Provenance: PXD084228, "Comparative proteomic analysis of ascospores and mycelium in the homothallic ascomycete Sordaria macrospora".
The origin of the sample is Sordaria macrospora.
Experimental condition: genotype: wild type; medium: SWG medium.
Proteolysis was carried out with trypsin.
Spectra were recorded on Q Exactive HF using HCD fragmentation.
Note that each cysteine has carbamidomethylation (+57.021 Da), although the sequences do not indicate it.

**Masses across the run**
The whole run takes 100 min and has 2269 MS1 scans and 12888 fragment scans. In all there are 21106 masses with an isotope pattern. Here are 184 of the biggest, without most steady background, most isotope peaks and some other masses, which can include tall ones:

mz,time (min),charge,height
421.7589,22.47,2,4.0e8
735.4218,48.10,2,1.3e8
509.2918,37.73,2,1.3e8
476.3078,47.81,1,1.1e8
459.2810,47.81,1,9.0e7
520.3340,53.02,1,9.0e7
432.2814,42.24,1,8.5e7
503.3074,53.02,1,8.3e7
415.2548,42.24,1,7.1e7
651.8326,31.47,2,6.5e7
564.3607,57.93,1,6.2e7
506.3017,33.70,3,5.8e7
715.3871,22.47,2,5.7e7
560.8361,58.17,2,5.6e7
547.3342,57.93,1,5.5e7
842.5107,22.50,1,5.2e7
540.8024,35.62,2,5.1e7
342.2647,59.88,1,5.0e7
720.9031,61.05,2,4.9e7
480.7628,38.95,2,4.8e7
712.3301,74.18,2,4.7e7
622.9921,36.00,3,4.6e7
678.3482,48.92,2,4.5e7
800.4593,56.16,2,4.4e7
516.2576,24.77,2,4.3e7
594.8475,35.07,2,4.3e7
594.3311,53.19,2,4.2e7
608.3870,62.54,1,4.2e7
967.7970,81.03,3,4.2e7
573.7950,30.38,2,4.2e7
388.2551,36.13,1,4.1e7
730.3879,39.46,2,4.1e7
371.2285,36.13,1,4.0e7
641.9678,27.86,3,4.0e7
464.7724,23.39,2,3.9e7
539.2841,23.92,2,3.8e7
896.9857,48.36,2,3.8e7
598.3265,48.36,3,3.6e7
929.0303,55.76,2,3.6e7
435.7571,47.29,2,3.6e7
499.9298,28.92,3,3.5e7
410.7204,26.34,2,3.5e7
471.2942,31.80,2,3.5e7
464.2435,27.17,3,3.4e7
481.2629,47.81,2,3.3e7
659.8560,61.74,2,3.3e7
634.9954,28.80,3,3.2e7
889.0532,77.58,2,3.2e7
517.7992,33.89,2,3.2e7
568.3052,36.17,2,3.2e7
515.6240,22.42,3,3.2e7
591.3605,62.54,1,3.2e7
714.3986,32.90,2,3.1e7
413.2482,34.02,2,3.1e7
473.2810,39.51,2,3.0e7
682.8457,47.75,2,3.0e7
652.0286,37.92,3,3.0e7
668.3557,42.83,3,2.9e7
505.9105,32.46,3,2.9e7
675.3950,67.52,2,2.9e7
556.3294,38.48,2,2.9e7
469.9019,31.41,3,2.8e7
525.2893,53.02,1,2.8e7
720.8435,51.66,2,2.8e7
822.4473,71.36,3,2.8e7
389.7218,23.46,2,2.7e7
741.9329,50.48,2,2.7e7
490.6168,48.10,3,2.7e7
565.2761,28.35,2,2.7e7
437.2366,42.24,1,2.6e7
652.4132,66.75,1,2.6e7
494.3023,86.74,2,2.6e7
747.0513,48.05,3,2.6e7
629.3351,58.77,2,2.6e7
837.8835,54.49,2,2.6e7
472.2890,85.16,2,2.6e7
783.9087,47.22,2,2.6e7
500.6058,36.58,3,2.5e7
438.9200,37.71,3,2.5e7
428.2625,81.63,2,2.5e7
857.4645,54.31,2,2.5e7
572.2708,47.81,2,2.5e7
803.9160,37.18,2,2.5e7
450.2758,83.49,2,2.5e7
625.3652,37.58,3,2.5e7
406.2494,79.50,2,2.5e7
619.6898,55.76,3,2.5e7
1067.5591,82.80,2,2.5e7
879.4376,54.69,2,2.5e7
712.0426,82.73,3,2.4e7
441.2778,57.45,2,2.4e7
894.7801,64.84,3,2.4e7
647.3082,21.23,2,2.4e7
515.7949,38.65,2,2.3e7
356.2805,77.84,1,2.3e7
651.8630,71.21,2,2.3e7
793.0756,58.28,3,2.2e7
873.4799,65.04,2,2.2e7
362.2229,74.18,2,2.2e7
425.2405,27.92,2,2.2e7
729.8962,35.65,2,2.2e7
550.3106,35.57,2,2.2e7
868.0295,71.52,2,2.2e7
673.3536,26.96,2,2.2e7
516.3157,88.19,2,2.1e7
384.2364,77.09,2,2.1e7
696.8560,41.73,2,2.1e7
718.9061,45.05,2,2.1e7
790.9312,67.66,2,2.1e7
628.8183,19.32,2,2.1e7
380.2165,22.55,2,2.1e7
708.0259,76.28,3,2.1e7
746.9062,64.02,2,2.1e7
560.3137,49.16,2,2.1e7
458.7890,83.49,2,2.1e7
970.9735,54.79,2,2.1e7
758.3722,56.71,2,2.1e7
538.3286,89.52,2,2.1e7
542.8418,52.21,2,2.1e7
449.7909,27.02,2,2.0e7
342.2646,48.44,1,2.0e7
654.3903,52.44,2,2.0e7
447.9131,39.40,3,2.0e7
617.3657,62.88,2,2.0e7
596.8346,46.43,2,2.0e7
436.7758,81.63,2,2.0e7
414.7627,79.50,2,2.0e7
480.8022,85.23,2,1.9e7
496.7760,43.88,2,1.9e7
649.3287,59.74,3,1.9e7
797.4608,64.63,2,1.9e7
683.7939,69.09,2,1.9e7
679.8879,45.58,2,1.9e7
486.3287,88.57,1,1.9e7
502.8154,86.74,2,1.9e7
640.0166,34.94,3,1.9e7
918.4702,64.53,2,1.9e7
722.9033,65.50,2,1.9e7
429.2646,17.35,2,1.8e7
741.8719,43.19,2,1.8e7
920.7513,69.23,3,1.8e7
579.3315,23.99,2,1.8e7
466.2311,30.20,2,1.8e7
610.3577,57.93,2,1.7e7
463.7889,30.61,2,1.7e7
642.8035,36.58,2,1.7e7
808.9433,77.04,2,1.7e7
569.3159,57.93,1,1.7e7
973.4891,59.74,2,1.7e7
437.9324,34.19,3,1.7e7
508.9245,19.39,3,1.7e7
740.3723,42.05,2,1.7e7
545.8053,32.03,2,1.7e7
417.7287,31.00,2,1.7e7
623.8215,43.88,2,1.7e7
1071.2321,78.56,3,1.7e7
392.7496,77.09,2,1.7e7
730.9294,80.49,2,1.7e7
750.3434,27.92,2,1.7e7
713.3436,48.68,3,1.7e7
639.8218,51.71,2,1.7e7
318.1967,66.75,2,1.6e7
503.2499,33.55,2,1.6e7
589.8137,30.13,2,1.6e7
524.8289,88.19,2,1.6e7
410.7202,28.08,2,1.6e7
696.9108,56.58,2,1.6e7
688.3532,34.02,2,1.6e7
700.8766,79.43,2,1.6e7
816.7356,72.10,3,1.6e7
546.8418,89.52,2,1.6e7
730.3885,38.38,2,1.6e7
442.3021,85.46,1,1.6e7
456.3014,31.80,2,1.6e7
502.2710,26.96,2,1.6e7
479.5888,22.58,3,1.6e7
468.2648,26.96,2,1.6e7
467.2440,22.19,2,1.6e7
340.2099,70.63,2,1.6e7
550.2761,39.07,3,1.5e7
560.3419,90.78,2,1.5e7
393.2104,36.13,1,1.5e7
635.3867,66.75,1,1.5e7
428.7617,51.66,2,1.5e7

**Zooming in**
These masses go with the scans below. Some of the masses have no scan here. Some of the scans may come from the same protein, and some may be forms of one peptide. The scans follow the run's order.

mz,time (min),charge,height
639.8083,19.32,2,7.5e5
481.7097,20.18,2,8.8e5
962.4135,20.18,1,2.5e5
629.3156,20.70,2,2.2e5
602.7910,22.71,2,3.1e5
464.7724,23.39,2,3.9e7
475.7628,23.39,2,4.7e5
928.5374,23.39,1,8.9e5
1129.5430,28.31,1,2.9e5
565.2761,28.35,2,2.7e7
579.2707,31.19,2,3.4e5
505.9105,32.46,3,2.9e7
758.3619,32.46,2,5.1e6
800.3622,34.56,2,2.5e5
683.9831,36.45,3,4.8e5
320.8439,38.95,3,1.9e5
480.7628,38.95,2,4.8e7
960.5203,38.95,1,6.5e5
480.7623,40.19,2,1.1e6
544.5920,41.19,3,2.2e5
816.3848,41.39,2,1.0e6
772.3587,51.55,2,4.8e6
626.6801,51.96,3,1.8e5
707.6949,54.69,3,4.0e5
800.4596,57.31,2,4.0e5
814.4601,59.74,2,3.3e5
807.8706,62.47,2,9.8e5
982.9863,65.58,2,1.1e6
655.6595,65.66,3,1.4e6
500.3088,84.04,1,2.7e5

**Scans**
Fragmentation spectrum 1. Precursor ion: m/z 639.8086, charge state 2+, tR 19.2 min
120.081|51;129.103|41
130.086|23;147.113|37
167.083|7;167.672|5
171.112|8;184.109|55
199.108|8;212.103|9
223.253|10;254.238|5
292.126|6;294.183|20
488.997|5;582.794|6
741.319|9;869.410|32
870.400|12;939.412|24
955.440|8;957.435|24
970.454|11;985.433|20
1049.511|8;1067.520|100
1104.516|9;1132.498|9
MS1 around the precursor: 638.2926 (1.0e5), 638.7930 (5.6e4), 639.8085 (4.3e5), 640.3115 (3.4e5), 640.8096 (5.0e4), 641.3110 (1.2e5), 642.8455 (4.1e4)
Peak labels: y1 (147.113), y2 (294.183), y7 (869.410), y8 (970.454), y9 (1067.520), y10++ (582.794), b2 (212.103), b9 (985.433), b10 (1132.498), y1-H2O (129.103), y1-NH3 (130.086), y9-H2O (1049.511), b3-NH3 (292.126), a2 (184.109), a9 (957.435), int. PT-CO (171.112), int. PT (199.108), F immonium (120.081)
Interpretation: NPPTPQEQAFK plus a sodium ion in place of a proton (+21.982 Da), site not determined
Posterior probability: 90%
Could also be: none

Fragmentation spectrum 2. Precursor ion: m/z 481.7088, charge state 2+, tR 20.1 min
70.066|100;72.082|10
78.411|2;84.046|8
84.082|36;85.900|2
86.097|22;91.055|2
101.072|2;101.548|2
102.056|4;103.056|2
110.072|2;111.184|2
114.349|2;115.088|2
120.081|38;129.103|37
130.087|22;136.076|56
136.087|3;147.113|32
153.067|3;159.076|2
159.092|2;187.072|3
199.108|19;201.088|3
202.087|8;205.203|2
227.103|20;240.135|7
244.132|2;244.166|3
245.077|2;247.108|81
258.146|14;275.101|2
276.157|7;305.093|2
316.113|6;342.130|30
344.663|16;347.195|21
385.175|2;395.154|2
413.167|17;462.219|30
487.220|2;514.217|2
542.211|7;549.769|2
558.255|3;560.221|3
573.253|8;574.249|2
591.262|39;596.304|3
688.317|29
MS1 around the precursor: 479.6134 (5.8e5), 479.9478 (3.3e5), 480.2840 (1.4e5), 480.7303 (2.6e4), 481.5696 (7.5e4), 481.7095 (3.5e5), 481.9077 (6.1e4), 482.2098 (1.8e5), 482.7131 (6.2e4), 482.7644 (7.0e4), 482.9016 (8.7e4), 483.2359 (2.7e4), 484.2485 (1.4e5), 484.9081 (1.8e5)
Peak labels: y1 (147.113), y2 (276.157), y3 (347.195), y4 (462.219), y5 (591.262), y6 (688.317), y6++ (344.663), b2 (275.101), y1-H2O (129.103), y1-NH3 (130.087), y2-H2O (258.146), y5-H2O (573.253), a1 (84.046), a2 (247.108), int. DA-CO (159.076), int. DA (187.072), int. PE-CO (199.108), int. AE (201.088), int. PE (227.103), int. ED (245.077), int. EDA (316.113), int. PED (342.130), int. PEDA (413.167), int. PEDAE (542.211), P immonium (70.066), K-NH3 immonium (84.082), Q immonium (101.072), E immonium (102.056), Y immonium (136.076)
Interpretation: [Gln->pyro-Glu]-QYPEDAEK
Posterior probability: 99%
Could also be: none

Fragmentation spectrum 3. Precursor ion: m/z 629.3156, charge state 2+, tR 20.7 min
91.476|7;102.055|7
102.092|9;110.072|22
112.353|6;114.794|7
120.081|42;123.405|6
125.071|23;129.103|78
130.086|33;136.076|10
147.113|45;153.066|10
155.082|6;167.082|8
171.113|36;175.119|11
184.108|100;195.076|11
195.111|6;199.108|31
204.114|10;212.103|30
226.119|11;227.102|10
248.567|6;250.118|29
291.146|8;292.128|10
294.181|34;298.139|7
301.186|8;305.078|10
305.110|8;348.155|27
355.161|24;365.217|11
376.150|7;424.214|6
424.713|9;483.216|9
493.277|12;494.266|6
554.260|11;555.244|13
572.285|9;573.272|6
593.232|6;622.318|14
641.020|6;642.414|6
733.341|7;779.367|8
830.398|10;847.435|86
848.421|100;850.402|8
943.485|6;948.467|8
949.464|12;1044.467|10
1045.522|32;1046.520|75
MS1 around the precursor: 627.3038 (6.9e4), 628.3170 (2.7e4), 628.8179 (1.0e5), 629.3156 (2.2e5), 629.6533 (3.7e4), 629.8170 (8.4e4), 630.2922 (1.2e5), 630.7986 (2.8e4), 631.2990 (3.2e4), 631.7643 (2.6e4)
Against scan 1, the neutral mass is about 20.99 Da lighter. The peaks in common include that scan's b2, y1 and y2. Shifted by that mass: scan 1's y7 to 848.421, y8 to 949.464, y9 to 1046.520.
Peak labels: y1 (147.113), y2 (294.181), y3 (365.217), y4 (493.277), y5 (622.318), y7 (848.421), y7++ (424.713), y8 (949.464), y9 (1046.520), y10++ (572.285), b2 (212.103), y1-H2O (129.103), y1-NH3 (130.086), y6-H2O (733.341), y7-H2O (830.398), b2-NH3 (195.076), b3-H2O (291.146), b3-NH3 (292.128), a2 (184.108), int. PT-CO (171.113), int. PP (195.111), int. PT (199.108), int. PQ[Deamidated] (227.102), int. PQ[Deamidated]EQA (555.244), E immonium (102.055), F immonium (120.081)
Interpretation: NPPTPQ[Deamidated]EQAFK
Posterior probability: 95%
Could also be: none

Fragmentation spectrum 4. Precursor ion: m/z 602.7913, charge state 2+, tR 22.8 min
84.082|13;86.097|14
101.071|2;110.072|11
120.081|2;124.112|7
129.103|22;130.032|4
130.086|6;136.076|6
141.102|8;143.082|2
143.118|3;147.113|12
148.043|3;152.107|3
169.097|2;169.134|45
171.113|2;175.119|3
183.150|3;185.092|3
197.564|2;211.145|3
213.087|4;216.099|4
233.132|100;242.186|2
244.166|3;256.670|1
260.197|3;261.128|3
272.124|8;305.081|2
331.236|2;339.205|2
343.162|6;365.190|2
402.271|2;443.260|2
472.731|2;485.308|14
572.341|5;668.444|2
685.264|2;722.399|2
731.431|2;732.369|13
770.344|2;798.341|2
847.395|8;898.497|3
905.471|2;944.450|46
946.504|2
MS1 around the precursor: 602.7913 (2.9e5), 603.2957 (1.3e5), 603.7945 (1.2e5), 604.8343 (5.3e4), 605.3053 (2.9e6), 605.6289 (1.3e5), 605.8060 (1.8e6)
Peak labels: y1 (147.113), y2 (260.197), y5 (485.308), y6 (572.341), y7 (732.369), y8 (847.395), y9 (944.450), y9++ (472.731), b2 (261.128), y1-H2O (129.103), y1-NH3 (130.086), y2-H2O (242.186), a2 (233.132), int. PA-CO (141.102), int. GL-CO (143.118), int. PA (169.097), int. GL (171.113), int. IP-CO (183.150), int. SP (185.092), int. IP (211.145), int. PD (213.087), int. PAGL (339.205), K-NH3 immonium (84.082), L/I immonium (86.097)
Interpretation: M[Oxidation]IPDCSPAGLK
Posterior probability: 99%
Could also be: none

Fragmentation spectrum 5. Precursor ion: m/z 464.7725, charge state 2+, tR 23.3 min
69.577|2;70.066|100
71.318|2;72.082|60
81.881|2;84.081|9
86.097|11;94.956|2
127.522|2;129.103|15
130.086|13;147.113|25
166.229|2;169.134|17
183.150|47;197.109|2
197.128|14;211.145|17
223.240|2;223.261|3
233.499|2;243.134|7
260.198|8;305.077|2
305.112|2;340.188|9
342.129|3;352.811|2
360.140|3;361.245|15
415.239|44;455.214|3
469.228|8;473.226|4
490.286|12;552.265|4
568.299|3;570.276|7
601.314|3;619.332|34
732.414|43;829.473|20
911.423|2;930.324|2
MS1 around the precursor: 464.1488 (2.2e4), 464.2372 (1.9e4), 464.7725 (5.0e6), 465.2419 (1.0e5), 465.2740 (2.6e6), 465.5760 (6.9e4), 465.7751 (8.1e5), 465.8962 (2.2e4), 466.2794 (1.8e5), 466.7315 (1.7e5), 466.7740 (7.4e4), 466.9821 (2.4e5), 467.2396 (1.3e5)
Peak labels: y1 (147.113), y2 (260.198), y3 (361.245), y4 (490.286), y5 (619.332), y6 (732.414), y7 (829.473), y7++ (415.239), b2 (197.128), b5 (568.299), y1-H2O (129.103), y1-NH3 (130.086), y5-H2O (601.314), a2 (169.134), int. PL-CO (183.150), int. PL (211.145), int. LE (243.134), int. PLE (340.188), int. EET-H2O (342.129), int. EET (360.140), int. PLEE (469.228), int. LEET (473.226), int. PLEET (570.276), P immonium (70.066), V immonium (72.082), K-NH3 immonium (84.081), L/I immonium (86.097)
Interpretation: VPLEETLK
Posterior probability: 99%
Could also be: none

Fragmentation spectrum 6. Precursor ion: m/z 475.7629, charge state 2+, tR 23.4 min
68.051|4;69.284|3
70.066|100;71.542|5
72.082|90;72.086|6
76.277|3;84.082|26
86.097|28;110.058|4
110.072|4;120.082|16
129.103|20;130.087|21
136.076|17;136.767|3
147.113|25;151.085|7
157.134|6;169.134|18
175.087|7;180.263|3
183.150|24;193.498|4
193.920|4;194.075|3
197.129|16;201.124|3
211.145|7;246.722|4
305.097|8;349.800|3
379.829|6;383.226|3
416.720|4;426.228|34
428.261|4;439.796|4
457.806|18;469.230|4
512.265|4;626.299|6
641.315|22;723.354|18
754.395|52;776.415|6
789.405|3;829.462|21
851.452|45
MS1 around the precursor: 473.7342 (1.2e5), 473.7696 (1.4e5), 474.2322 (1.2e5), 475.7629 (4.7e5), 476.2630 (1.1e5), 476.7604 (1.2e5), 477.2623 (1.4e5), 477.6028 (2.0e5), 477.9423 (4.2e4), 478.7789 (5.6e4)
Compared with scan 5, this peptide measures about 21.98 Da heavier. Shared peaks include that scan's b2 and y1. Moved by the same mass, divided by the ion's charge: that scan's y4 to 512.265, y5 to 641.315, y6 to 754.395, y7 to 851.452, y7++ to 426.228.
Peak labels: y1 (147.113), y4 (512.265), y5 (641.315), y6 (754.395), y7 (851.452), y7++ (426.228), b2 (197.129), y1-H2O (129.103), y1-NH3 (130.087), a2 (169.134), int. PL-CO (183.150), int. PL (211.145), P immonium (70.066), V immonium (72.082), K-NH3 immonium (84.082), L/I immonium (86.097)
Interpretation: VPLEETLK + a sodium ion in place of a proton (+21.982 Da) (site open)
Posterior probability: 90%
Could also be: none

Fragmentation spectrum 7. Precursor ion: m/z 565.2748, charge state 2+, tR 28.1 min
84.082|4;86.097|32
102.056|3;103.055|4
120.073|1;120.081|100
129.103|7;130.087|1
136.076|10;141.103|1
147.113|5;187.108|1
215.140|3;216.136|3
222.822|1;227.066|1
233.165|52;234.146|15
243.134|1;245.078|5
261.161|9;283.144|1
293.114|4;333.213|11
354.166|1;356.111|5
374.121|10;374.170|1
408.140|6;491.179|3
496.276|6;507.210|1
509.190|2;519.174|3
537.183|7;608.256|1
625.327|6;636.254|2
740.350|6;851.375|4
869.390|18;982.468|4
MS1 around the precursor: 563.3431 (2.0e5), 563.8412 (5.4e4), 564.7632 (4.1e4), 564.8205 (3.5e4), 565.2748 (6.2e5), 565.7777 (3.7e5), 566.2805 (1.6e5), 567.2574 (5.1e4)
Peak labels: y1 (147.113), y2 (234.146), y3 (333.213), y4 (496.276), y5 (625.327), y6 (740.350), y7 (869.390), y8 (982.468), b2 (261.161), y1-H2O (129.103), y1-NH3 (130.087), y2-H2O (216.136), y7-H2O (851.375), a2 (233.165), int. VS (187.108), int. LE-CO (215.140), int. ED-H2O (227.066), int. LE (243.134), int. ED (245.078), int. EY (293.114), int. EDE-H2O (356.111), int. EDE (374.121), int. DEY (408.140), int. DEYV (507.210), int. EDEY (537.183), K-NH3 immonium (84.082), L/I immonium (86.097), E immonium (102.056), F immonium (120.081), Y immonium (136.076)
Interpretation: FLEDEYVSK
Posterior probability: 99%
Could also be: none

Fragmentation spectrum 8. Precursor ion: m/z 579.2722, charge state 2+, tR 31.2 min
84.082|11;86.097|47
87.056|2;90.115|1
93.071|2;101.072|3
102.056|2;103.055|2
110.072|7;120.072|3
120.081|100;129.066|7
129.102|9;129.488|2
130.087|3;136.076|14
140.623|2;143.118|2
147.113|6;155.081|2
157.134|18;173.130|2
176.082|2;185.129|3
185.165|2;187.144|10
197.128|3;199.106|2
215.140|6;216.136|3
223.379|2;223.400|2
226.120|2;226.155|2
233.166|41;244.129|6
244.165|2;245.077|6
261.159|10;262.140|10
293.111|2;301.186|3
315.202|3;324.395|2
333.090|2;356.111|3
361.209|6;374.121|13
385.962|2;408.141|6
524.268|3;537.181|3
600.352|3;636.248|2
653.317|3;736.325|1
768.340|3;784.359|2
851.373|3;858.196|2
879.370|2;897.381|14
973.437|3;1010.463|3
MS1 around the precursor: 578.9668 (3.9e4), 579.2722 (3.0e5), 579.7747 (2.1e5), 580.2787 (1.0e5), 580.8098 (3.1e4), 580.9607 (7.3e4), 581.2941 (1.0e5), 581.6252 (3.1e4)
Relative to scan 7, this peptide measures about 27.99 Da heavier. The peaks in common include that scan's b2 and y1. Shifted by that mass: scan 7's y2 to 262.140, y3 to 361.209, y4 to 524.268, y5 to 653.317, y6 to 768.340.
Peak labels: y1 (147.113), y2 (262.140), y3 (361.209), y4 (524.268), y5 (653.317), y6 (768.340), y7 (897.381), y8 (1010.463), b2 (261.159), y1-H2O (129.102), y1-NH3 (130.087), y2-H2O (244.129), y7-H2O (879.370), a2 (233.166), int. ED (245.077), int. EY (293.111), int. EDE-H2O (356.111), int. EDE (374.121), int. DEY (408.141), int. EDEY (537.181), K-NH3 immonium (84.082), L/I immonium (86.097), E immonium (102.056), F immonium (120.081), Y immonium (136.076)
Interpretation: FLEDEYVS[Formyl]K
Posterior probability: 90%
Could also be: none

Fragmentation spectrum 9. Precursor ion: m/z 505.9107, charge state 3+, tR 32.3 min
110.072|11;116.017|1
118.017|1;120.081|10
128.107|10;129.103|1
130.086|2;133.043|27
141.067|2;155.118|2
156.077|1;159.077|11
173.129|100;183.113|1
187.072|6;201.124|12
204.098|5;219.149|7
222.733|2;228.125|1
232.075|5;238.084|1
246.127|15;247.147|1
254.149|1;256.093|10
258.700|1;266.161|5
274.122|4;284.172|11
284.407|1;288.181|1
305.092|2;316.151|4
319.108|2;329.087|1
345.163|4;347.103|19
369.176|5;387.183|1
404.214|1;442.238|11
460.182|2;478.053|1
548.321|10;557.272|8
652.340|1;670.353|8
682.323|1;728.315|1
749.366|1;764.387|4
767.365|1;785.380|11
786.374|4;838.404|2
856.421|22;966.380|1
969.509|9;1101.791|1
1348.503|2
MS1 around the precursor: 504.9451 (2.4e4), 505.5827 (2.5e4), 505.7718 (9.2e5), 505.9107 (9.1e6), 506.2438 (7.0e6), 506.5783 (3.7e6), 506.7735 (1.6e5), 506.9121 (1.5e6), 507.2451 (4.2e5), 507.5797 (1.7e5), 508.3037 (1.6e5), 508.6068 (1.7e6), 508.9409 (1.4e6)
Peak labels: y2 (284.172), y4 (442.238), y5 (557.272), y6 (670.353), y7 (785.380), y8 (856.421), y9 (969.509), b2 (201.124), b3 (316.151), b4 (387.183), y1-H2O (129.103), y1-NH3 (130.086), y2-H2O (266.161), y6-H2O (652.340), y7-H2O (767.365), y8-H2O (838.404), b2-H2O (183.113), b4-H2O (369.176), a2 (173.129), int. GT-H2O (141.067), int. GT (159.077), int. DA (187.072), int. AC (232.075), int. CL-CO (246.127), int. CL (274.122), int. ACL (345.163), int. DAC (347.103), H immonium (110.072), C(cam) immonium (133.043)
Interpretation: SIDACLADLDGTHK
Posterior probability: 99%
Could also be: none

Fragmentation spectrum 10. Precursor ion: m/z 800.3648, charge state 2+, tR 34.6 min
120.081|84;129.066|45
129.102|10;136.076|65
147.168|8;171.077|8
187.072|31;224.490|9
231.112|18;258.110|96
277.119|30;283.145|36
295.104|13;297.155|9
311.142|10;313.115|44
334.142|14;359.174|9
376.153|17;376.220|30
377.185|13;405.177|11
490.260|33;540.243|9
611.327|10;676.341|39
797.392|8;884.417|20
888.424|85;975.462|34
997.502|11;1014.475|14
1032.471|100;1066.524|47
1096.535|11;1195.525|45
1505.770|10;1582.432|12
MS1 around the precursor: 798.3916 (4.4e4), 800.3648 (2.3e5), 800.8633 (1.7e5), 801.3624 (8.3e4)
Peak labels: y3 (376.220), y4 (490.260), y5 (676.341), y7 (888.424), y8 (975.462), y9 (1032.471), y10 (1195.525), b2 (129.066), b3 (258.110), b4 (405.177), y1-H2O (129.102), y9-H2O (1014.475), a4 (377.185), int. GE (187.072), int. EF (277.119), int. FY-CO (283.145), int. FY (311.142), int. GEF (334.142), F immonium (120.081), Y immonium (136.076)
Interpretation: AGEFYGSPDWNTQK
Posterior probability: 99%
Could also be: none

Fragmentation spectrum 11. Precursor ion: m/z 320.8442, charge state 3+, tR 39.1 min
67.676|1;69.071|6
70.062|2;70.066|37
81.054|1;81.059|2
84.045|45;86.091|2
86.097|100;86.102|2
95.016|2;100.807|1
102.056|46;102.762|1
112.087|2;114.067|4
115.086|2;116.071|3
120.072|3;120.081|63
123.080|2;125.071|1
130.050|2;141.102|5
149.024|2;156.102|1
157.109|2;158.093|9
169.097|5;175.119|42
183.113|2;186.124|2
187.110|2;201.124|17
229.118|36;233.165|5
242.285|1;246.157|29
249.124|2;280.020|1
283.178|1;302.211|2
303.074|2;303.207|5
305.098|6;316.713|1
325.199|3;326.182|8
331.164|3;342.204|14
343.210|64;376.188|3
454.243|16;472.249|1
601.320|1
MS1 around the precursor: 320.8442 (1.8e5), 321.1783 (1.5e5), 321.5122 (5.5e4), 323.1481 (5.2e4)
Peak labels: y1 (175.119), y2 (246.157), y3 (343.210), y4 (472.249), b2 (229.118), b3 (342.204), y1-H2O (157.109), y1-NH3 (158.093), y3-H2O (325.199), y3-NH3 (326.182), y4-H2O (454.243), a2 (201.124), int. PA-CO (141.102), int. PA (169.097), int. DIF (376.188), P immonium (70.066), E-H2O immonium (84.045), L/I immonium (86.097), E immonium (102.056), R-NH3 immonium (112.087), F immonium (120.081)
Interpretation: IDIFEPAR
Posterior probability: 99%
Could also be: none

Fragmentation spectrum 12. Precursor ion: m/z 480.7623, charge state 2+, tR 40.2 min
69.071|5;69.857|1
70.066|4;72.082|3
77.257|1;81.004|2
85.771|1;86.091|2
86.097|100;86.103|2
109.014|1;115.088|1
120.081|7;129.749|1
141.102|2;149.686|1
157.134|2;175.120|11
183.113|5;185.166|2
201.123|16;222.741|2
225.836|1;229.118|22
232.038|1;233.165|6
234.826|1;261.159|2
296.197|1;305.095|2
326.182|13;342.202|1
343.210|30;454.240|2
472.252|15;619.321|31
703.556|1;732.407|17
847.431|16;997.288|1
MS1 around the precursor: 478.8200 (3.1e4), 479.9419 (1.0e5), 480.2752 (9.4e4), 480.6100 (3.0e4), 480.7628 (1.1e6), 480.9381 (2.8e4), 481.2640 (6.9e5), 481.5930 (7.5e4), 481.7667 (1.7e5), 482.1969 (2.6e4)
The same neutral mass as scan 11, at another charge. The peaks in common include scan 11's b2, b3, y1, y3 and y4.
Peak labels: y1 (175.120), y3 (343.210), y4 (472.252), y5 (619.321), y6 (732.407), y7 (847.431), b2 (229.118), b3 (342.202), y3-NH3 (326.182), y4-H2O (454.240), a2 (201.123), int. IF-CO (233.165), int. IF (261.159), P immonium (70.066), L/I immonium (86.097), F immonium (120.081)
Interpretation: IDIFEPAR
Posterior probability: 99%
Could also be: none

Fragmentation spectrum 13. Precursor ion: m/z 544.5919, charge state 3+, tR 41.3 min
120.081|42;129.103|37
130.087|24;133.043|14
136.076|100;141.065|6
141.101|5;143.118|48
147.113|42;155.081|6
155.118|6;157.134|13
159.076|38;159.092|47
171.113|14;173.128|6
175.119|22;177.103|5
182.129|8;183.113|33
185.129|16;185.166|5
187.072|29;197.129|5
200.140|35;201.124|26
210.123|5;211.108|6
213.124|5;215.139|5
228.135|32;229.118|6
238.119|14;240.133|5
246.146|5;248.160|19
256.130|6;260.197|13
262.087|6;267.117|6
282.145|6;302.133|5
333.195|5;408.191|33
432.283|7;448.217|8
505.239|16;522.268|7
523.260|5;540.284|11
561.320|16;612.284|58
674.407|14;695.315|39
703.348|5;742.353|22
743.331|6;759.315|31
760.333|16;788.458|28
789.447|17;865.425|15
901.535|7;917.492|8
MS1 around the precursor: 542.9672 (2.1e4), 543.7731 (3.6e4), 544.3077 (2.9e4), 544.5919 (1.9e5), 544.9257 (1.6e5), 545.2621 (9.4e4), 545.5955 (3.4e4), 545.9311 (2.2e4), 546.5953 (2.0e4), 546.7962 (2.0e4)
Peak labels: y1 (147.113), y2 (248.160), y3 (408.191), y5 (612.284), y6 (759.315), b2 (228.135), b6 (540.284), b7 (703.348), y1-H2O (129.103), y1-NH3 (130.087), y6-CH4SO (695.315), y8-CH4SO (865.425), b2-H2O (210.123), b2-NH3 (211.108), b6-H2O (522.268), b6-NH3 (523.260), b8-H2O (742.353), b8-NH3 (743.331), a2 (200.140), int. TG-H2O (141.065), int. GL-CO (143.118), int. GP (155.081), int. TG (159.076), int. GL (171.113), int. GPT-H2O (238.119), int. GPT (256.130), int. CT (262.087), F immonium (120.081), C(cam) immonium (133.043), Y immonium (136.076)
Interpretation: QVGPTGYGLM[Oxidation]GFCTK
Posterior probability: 99%
Could also be: none

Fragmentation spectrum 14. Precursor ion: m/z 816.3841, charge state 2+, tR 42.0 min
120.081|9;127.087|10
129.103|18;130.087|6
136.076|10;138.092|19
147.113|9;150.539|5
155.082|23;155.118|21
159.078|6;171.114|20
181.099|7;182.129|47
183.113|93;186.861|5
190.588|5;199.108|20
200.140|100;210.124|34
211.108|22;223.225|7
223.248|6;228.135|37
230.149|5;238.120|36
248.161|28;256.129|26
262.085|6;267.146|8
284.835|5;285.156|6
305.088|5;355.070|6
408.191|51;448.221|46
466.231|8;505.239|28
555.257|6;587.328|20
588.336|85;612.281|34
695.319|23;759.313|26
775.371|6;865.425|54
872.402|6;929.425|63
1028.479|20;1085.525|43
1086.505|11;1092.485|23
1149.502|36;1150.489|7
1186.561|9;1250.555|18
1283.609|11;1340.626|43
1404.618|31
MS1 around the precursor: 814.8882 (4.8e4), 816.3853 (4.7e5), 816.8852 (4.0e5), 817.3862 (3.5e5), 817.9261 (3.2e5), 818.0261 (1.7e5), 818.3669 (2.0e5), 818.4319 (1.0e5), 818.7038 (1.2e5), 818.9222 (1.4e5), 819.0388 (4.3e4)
The same neutral mass as scan 13, in a different charge state. The peaks in common include that scan's b2, y1, y2, y3, y5 and y6.
Peak labels: y1 (147.113), y2 (248.161), y3 (408.191), y4 (555.257), y5 (612.281), y6 (759.313), y7 (872.402), y8 (929.425), y9 (1092.485), y10 (1149.502), y11 (1250.555), y13 (1404.618), b2 (228.135), b3 (285.156), y1-H2O (129.103), y1-NH3 (130.087), y2-H2O (230.149), y6-CH4SO (695.319), y8-CH4SO (865.425), y11-CH4SO (1186.561), y12-CH4SO (1283.609), y13-CH4SO (1340.626), b2-H2O (210.124), b2-NH3 (211.108), b3-H2O (267.146), b5-NH3 (466.231), a2 (200.140), int. GP-CO (127.087), int. GP (155.082), int. TG (159.078), int. GL (171.114), int. PT-H2O (181.099), int. PT (199.108), int. GPT-H2O (238.120), int. GPT (256.129), int. CT (262.085), F immonium (120.081), Y immonium (136.076)
Interpretation: QVGPTGYGLM[Oxidation]GFCTK
Posterior probability: 99%
Could also be: none

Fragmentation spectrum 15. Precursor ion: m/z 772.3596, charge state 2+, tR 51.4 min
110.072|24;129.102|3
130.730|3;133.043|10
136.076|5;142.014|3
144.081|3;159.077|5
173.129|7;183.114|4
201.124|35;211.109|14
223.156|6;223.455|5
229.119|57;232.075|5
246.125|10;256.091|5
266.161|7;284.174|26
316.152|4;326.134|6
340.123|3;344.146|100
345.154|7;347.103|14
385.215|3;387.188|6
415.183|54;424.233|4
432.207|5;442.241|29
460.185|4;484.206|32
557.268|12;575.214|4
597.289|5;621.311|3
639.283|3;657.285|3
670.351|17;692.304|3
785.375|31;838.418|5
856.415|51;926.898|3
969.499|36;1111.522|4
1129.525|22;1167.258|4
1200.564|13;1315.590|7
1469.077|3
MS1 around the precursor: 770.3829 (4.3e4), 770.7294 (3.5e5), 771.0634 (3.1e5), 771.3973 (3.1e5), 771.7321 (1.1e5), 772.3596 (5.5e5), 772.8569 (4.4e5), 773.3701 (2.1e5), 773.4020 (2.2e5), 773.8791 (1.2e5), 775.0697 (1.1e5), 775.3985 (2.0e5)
Compared with scan 9, the neutral mass is about 27.99 Da heavier. Recurring here: scan 9's y2, y4, y5, y6, y7, y8 and y9. Moved by the same mass: that scan's b2 to 229.119, b3 to 344.146, b4 to 415.183.
Peak labels: y2 (284.174), y3 (385.215), y4 (442.241), y5 (557.268), y6 (670.351), y7 (785.375), y8 (856.415), y9 (969.499), y10 (1129.525), y11 (1200.564), y12 (1315.590), b2 (229.119), b3 (344.146), b4 (415.183), b5 (575.214), y1-H2O (129.102), y2-H2O (266.161), y4-H2O (424.233), y8-H2O (838.418), y10-H2O (1111.522), b2-H2O (211.109), b3-H2O (326.134), a2 (201.124), a3 (316.152), a4 (387.188), int. GT (159.077), int. AC (232.075), int. DAC (347.103), int. IDAC (460.185), H immonium (110.072), C(cam) immonium (133.043)
Interpretation: [Formyl]-SIDACLADLDGTHK
Posterior probability: 90%
Could also be: none

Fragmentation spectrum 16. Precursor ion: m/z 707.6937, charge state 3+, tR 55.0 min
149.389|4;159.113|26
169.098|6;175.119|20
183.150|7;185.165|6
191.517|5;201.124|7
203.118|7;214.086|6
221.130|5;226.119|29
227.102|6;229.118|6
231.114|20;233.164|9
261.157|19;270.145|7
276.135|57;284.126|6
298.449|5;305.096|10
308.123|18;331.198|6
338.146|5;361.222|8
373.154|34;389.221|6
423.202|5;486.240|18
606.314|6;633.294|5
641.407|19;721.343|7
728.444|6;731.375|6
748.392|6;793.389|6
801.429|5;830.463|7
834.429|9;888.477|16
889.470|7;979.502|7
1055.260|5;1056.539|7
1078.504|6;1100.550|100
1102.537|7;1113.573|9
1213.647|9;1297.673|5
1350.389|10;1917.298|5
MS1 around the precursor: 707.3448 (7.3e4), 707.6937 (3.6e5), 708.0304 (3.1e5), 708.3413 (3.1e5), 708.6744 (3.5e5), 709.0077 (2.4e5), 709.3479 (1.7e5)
Peak labels: y1 (175.119), y6 (641.407), y7 (728.444), y8 (888.477), y10 (1100.550), y11 (1213.647), y14++ (793.389), b3 (276.135), b4 (389.221), a4 (361.222), int. PAG (226.119), int. PQM[Oxidation] (373.154), int. PQM[Oxidation]I (486.240)
Interpretation: GAFLFPQM[Oxidation]IPDCSPAGLKR
Posterior probability: 99%
Could also be: none

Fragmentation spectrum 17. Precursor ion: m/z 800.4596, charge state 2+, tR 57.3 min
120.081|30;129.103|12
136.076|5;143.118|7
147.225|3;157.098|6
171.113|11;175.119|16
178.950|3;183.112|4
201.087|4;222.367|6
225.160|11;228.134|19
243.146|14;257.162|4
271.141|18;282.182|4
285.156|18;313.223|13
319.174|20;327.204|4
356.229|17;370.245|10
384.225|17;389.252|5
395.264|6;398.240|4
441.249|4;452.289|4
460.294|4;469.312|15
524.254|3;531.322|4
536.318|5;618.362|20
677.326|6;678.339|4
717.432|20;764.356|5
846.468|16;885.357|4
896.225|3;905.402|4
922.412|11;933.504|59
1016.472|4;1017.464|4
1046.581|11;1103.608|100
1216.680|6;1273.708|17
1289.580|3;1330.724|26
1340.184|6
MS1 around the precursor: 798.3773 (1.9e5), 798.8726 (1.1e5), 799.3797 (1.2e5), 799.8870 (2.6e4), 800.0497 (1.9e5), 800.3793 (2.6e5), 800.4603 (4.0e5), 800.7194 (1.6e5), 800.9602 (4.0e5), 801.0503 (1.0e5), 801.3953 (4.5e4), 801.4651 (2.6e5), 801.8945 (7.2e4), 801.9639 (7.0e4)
Peak labels: y1 (175.119), y3 (389.252), y4 (460.294), y5 (531.322), y6 (618.362), y7 (717.432), y8 (846.468), y9 (933.504), y10 (1046.581), y11 (1103.608), y12 (1216.680), y13 (1273.708), y14 (1330.724), b2 (157.098), b4 (327.204), b5 (384.225), b7-H2O (536.318), a2 (129.103), a5 (356.229), int. IG-CO (143.118), int. IG (171.113), int. IGG (228.134), int. GGIG (285.156)
Interpretation: GVIGGIGLSEVSAATIR
Posterior probability: 99%
Could also be: none

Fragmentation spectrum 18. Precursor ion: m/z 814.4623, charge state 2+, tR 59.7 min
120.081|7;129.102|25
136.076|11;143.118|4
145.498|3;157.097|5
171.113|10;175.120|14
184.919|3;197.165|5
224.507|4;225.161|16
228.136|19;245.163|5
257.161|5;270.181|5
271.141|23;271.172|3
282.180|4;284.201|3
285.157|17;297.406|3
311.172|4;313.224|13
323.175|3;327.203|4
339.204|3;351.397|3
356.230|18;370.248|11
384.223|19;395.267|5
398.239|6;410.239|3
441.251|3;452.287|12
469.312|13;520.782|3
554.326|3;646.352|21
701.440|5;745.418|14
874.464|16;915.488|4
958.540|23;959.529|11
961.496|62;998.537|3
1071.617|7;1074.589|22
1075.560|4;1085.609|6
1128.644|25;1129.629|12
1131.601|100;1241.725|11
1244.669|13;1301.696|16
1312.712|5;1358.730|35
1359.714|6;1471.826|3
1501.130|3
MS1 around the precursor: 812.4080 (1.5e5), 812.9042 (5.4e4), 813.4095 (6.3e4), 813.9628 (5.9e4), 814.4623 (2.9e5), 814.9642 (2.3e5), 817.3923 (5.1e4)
Compared with scan 17, this peptide measures about 28.01 Da heavier. The peaks in common include scan 17's b2, b4, b5 and y1. Shifted by that mass: that scan's y6 to 646.352, y8 to 874.464, y9 to 961.496, y10 to 1074.589, y11 to 1131.601.
Peak labels: y1 (175.120), y6 (646.352), y7 (745.418), y8 (874.464), y9 (961.496), y10 (1074.589), y11 (1131.601), y12 (1244.669), y13 (1301.696), y14 (1358.730), y15 (1471.826), b2 (157.097), b3 (270.181), b4 (327.203), b5 (384.223), b7 (554.326), y2-NH3 (271.172), a2 (129.102), a5 (356.230), int. IG-CO (143.118), int. IG (171.113), int. IGG (228.136), int. GGIG (285.157)
Interpretation: GVIGGIGLSEVS[Formyl]AATIR
Posterior probability: 65%
Could also be: GVIGGIGLSEVSAAT[Formyl]IR, 20%
The fragments leave the site open.

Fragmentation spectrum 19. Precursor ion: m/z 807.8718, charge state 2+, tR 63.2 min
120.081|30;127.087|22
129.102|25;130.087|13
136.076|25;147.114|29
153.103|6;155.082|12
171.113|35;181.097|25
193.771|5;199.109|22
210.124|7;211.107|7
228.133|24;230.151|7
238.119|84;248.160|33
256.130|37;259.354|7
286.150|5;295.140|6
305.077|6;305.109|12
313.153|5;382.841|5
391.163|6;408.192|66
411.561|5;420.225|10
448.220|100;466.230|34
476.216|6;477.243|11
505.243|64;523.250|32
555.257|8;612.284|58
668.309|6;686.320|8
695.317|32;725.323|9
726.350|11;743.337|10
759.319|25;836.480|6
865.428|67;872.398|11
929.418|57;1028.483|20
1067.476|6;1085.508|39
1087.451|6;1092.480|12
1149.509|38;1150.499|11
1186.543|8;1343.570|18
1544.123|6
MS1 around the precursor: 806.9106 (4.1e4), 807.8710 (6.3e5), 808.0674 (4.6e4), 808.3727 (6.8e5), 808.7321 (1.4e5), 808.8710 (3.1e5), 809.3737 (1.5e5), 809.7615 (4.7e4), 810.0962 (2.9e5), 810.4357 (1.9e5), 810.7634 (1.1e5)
Relative to scan 14, this peptide measures about 17.02 Da lighter. Shared peaks include that scan's y3, y4, y5, y6, y7, y8, y9 and y10. Moved by the same mass: scan 14's b2 to 211.107.
Peak labels: y1 (147.114), y2 (248.160), y3 (408.192), y4 (555.257), y5 (612.284), y6 (759.319), y7 (872.398), y8 (929.418), y9 (1092.480), y10 (1149.509), b2 (211.107), b5 (466.230), b6 (523.250), b7 (686.320), b8 (743.337), y1-H2O (129.102), y1-NH3 (130.087), y2-H2O (230.151), y3-NH3 (391.163), y6-CH4SO (695.317), y8-CH4SO (865.428), y9-CH4SO (1028.483), y10-CH4SO (1085.508), b5-H2O (448.220), b6-H2O (505.243), b7-H2O (668.309), b8-H2O (725.323), int. GP-CO (127.087), int. GP (155.082), int. GL (171.113), int. PT-H2O (181.097), int. PT (199.109), int. GPT-H2O (238.119), int. GPT (256.130), int. GPTG (313.153), int. PTGYG (476.216), F immonium (120.081), Y immonium (136.076)
Interpretation: [Gln->pyro-Glu]-QVGPTGYGLM[Oxidation]GFCTK
Posterior probability: 99%
Could also be: none

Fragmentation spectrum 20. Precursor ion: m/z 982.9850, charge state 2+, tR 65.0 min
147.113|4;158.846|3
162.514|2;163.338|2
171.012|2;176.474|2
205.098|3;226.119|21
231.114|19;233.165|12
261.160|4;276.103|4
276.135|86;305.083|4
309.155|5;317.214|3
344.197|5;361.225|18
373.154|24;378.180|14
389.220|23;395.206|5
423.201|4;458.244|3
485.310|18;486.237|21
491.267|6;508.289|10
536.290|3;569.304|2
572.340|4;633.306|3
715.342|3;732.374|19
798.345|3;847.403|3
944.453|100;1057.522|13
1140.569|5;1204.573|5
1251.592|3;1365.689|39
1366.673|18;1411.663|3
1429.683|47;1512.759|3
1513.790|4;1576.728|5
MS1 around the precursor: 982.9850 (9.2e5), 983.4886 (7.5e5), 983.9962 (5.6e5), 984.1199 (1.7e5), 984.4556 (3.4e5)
Compared with scan 16, this peptide measures about 156.10 Da lighter. Shared peaks include scan 16's b3 and b4. Shifted by that mass: scan 16's y6 to 485.310 (y5 here), y7 to 572.340 (y6 here), y8 to 732.374 (y7 here), y10 to 944.453 (y9 here), y11 to 1057.522 (y10 here).
Peak labels: y1 (147.113), y3 (317.214), y5 (485.310), y6 (572.340), y7 (732.374), y8 (847.403), y9 (944.453), y10 (1057.522), y11 (1204.573), y13 (1429.683), y13++ (715.342), y14 (1576.728), b3 (276.135), b4 (389.220), b5 (536.290), y11-CH4SO (1140.569), y13-CH4SO (1365.689), y13-H2O (1411.663), y14-CH4SO (1512.759), a4 (361.225), a5 (508.289), int. PQ (226.119), int. FL-CO (233.165), int. FL (261.160), int. QM[Oxidation] (276.103), int. PQM[Oxidation] (373.154), int. PQM[Oxidation]I (486.237)
Interpretation: GAFLFPQM[Oxidation]IPDCSPAGLK
Posterior probability: 99%
Could also be: none

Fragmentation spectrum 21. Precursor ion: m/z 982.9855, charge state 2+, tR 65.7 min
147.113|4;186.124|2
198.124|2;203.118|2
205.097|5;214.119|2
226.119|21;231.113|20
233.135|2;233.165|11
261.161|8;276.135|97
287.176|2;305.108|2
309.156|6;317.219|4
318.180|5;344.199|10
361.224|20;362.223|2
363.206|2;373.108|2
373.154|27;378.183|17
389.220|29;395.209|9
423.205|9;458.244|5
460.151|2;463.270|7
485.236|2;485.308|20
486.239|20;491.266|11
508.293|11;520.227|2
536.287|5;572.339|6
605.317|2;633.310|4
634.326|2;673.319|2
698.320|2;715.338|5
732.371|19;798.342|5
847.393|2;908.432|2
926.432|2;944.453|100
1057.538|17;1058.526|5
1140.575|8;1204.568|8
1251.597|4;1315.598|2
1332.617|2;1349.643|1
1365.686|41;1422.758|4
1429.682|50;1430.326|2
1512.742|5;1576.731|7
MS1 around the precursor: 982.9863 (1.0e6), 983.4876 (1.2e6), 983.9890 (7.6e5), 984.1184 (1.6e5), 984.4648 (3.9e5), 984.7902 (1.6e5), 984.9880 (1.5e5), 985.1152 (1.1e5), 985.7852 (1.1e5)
Same precursor as scan 20. The peaks in common include scan 20's y6, y7, y8, y9, y10, y11, y13 and y13++.
Peak labels: y1 (147.113), y3 (317.219), y5 (485.308), y6 (572.339), y7 (732.371), y8 (847.393), y9 (944.453), y10 (1057.538), y11 (1204.568), y12 (1332.617), y13 (1429.682), y13++ (715.338), b3 (276.135), b4 (389.220), b5 (536.287), b8 (908.432), y9-H2O (926.432), y11-CH4SO (1140.575), y12-NH3 (1315.598), y13-CH4SO (1365.686), a4 (361.224), a5 (508.293), int. PQ-CO (198.124), int. PQ (226.119), int. FL-CO (233.165), int. FL (261.161), int. PQM[Oxidation] (373.154), int. PDCS (460.151), int. PQM[Oxidation]I (486.239), int. PQM[Oxidation]IPD (698.320)
Interpretation: GAFLFPQM[Oxidation]IPDCSPAGLK
Posterior probability: 99%
Could also be: none

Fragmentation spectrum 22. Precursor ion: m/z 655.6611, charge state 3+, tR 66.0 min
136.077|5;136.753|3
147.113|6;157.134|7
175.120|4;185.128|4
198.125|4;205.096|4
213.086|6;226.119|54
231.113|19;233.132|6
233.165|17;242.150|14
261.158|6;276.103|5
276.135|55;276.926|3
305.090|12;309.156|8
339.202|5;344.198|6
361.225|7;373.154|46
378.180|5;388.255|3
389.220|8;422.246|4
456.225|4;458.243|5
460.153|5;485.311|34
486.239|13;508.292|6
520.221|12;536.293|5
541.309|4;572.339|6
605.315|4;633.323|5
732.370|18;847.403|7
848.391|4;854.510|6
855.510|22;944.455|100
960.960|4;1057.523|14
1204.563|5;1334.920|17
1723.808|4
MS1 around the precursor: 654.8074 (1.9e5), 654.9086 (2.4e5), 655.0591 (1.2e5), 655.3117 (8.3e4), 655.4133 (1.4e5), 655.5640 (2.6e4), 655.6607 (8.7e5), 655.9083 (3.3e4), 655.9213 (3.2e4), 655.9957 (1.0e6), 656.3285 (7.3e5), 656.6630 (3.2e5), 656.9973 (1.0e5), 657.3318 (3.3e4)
Same neutral mass as scan 21, at another charge and at about the same time. Recurring here: scan 21's y1, y5, y6, y7, y8, y9, y10 and y11.
Peak labels: y1 (147.113), y4 (388.255), y5 (485.311), y6 (572.339), y7 (732.370), y8 (847.403), y9 (944.455), y10 (1057.523), y11 (1204.563), b3 (276.135), b4 (389.220), b5 (536.293), a4 (361.225), a5 (508.292), int. PQ-CO (198.125), int. PD (213.086), int. PQ (226.119), int. FL-CO (233.165), int. AGL (242.150), int. FL (261.158), int. QM[Oxidation] (276.103), int. PAGL (339.202), int. PQM[Oxidation] (373.154), int. PDCS (460.153), int. PQM[Oxidation]I (486.239), int. FPQM[Oxidation] (520.221)
Interpretation: GAFLFPQM[Oxidation]IPDCSPAGLK
Posterior probability: 99%
Could also be: none

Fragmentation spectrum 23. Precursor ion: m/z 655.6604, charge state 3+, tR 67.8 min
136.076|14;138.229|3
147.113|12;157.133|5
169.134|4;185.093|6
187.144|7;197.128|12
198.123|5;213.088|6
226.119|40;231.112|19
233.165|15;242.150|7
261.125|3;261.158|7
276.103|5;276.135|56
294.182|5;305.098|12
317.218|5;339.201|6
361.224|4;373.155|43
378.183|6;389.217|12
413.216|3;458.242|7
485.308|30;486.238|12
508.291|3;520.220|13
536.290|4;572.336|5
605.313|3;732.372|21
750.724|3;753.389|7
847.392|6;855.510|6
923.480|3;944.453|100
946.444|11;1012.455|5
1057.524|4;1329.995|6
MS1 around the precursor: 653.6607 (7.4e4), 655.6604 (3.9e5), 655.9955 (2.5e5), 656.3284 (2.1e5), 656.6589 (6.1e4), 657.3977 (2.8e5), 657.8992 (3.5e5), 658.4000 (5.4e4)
Same precursor as scan 22, but 2 min later. Shared peaks include scan 22's b5, y1, y5, y6, y7, y8, y9 and y10.
Peak labels: y1 (147.113), y3 (317.218), y5 (485.308), y6 (572.336), y7 (732.372), y8 (847.392), y9 (944.453), y10 (1057.524), b3 (276.135), b4 (389.217), b5 (536.290), a4 (361.224), a5 (508.291), int. SP (185.093), int. PQ-CO (198.123), int. PD (213.088), int. PQ (226.119), int. FL-CO (233.165), int. AGL (242.150), int. M[Oxidation]I (261.125), int. FL (261.158), int. QM[Oxidation] (276.103), int. PAGL (339.201), int. PQM[Oxidation] (373.155), int. PQM[Oxidation]I (486.238), int. FPQM[Oxidation] (520.220)
Interpretation: GAFLFPQM[Oxidation]IPDCSPAGLK
Posterior probability: 99%
Could also be: none

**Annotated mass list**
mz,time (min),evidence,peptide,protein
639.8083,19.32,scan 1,"NPPTPQEQAFK plus a sodium ion in place of a proton (+21.982 Da), site not determined",NADP-dependent oxidoreductase domain-containing protein (A0A8S9A5I5)
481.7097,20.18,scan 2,[Gln->pyro-Glu]-QYPEDAEK,NADP-dependent oxidoreductase domain-containing protein (A0A8S9A5I5)
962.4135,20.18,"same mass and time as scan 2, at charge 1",[Gln->pyro-Glu]-QYPEDAEK,NADP-dependent oxidoreductase domain-containing protein (A0A8S9A5I5)
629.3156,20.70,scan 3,NPPTPQ[Deamidated]EQAFK,NADP-dependent oxidoreductase domain-containing protein (A0A8S9A5I5)
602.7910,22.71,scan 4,M[Oxidation]IPDCSPAGLK,NADP-dependent oxidoreductase domain-containing protein (A0A8S9A5I5)
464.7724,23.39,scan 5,VPLEETLK,NADP-dependent oxidoreductase domain-containing protein (A0A8S9A5I5)
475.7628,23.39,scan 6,VPLEETLK with a sodium ion in place of a proton (+21.982 Da) (unlocalised),NADP-dependent oxidoreductase domain-containing protein (A0A8S9A5I5)
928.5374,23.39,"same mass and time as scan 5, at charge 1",VPLEETLK,NADP-dependent oxidoreductase domain-containing protein (A0A8S9A5I5)
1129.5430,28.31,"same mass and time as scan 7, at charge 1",FLEDEYVSK,NADP-dependent oxidoreductase domain-containing protein (A0A8S9A5I5)
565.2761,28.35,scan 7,FLEDEYVSK,NADP-dependent oxidoreductase domain-containing protein (A0A8S9A5I5)
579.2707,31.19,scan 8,FLEDEYVS[Formyl]K,NADP-dependent oxidoreductase domain-containing protein (A0A8S9A5I5)
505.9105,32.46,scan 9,SIDACLADLDGTHK,NADP-dependent oxidoreductase domain-containing protein (A0A8S9A5I5)
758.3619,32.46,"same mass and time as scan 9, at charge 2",SIDACLADLDGTHK,NADP-dependent oxidoreductase domain-containing protein (A0A8S9A5I5)
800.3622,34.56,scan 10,AGEFYGSPDWNTQK,NADP-dependent oxidoreductase domain-containing protein (A0A8S9A5I5)
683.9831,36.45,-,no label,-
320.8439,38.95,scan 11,IDIFEPAR,NADP-dependent oxidoreductase domain-containing protein (A0A8S9A5I5)
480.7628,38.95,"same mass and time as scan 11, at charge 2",IDIFEPAR,NADP-dependent oxidoreductase domain-containing protein (A0A8S9A5I5)
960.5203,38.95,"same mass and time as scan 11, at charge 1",IDIFEPAR,NADP-dependent oxidoreductase domain-containing protein (A0A8S9A5I5)
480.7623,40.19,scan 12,IDIFEPAR,NADP-dependent oxidoreductase domain-containing protein (A0A8S9A5I5)
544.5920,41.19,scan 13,QVGPTGYGLM[Oxidation]GFCTK,NADP-dependent oxidoreductase domain-containing protein (A0A8S9A5I5)
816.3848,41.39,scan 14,QVGPTGYGLM[Oxidation]GFCTK,NADP-dependent oxidoreductase domain-containing protein (A0A8S9A5I5)
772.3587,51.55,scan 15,[Formyl]-SIDACLADLDGTHK,NADP-dependent oxidoreductase domain-containing protein (A0A8S9A5I5)
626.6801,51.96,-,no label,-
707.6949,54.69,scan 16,GAFLFPQM[Oxidation]IPDCSPAGLKR,NADP-dependent oxidoreductase domain-containing protein (A0A8S9A5I5)
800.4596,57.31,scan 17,GVIGGIGLSEVSAATIR,NADP-dependent oxidoreductase domain-containing protein (A0A8S9A5I5)
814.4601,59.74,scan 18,GVIGGIGLSEVS[Formyl]AATIR (site uncertain),NADP-dependent oxidoreductase domain-containing protein (A0A8S9A5I5)
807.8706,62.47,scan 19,[Gln->pyro-Glu]-QVGPTGYGLM[Oxidation]GFCTK,NADP-dependent oxidoreductase domain-containing protein (A0A8S9A5I5)
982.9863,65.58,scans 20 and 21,GAFLFPQM[Oxidation]IPDCSPAGLK,NADP-dependent oxidoreductase domain-containing protein (A0A8S9A5I5)
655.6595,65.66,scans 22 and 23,GAFLFPQM[Oxidation]IPDCSPAGLK,NADP-dependent oxidoreductase domain-containing protein (A0A8S9A5I5)
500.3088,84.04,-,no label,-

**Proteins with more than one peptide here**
- Scans 1, 2, 3, 4, 5, 6, 7, 8, 9, 10, 11, 12, 13, 14, 15, 16, 17, 18, 19, 20, 21, 22 and 23: 12 peptides of NADP-dependent oxidoreductase domain-containing protein (SMACR_00518, A0A8S9A5I5). These scans cover residues 8-33, 48-61, 69-76, 83-123 and 128-161 of its 329 residues.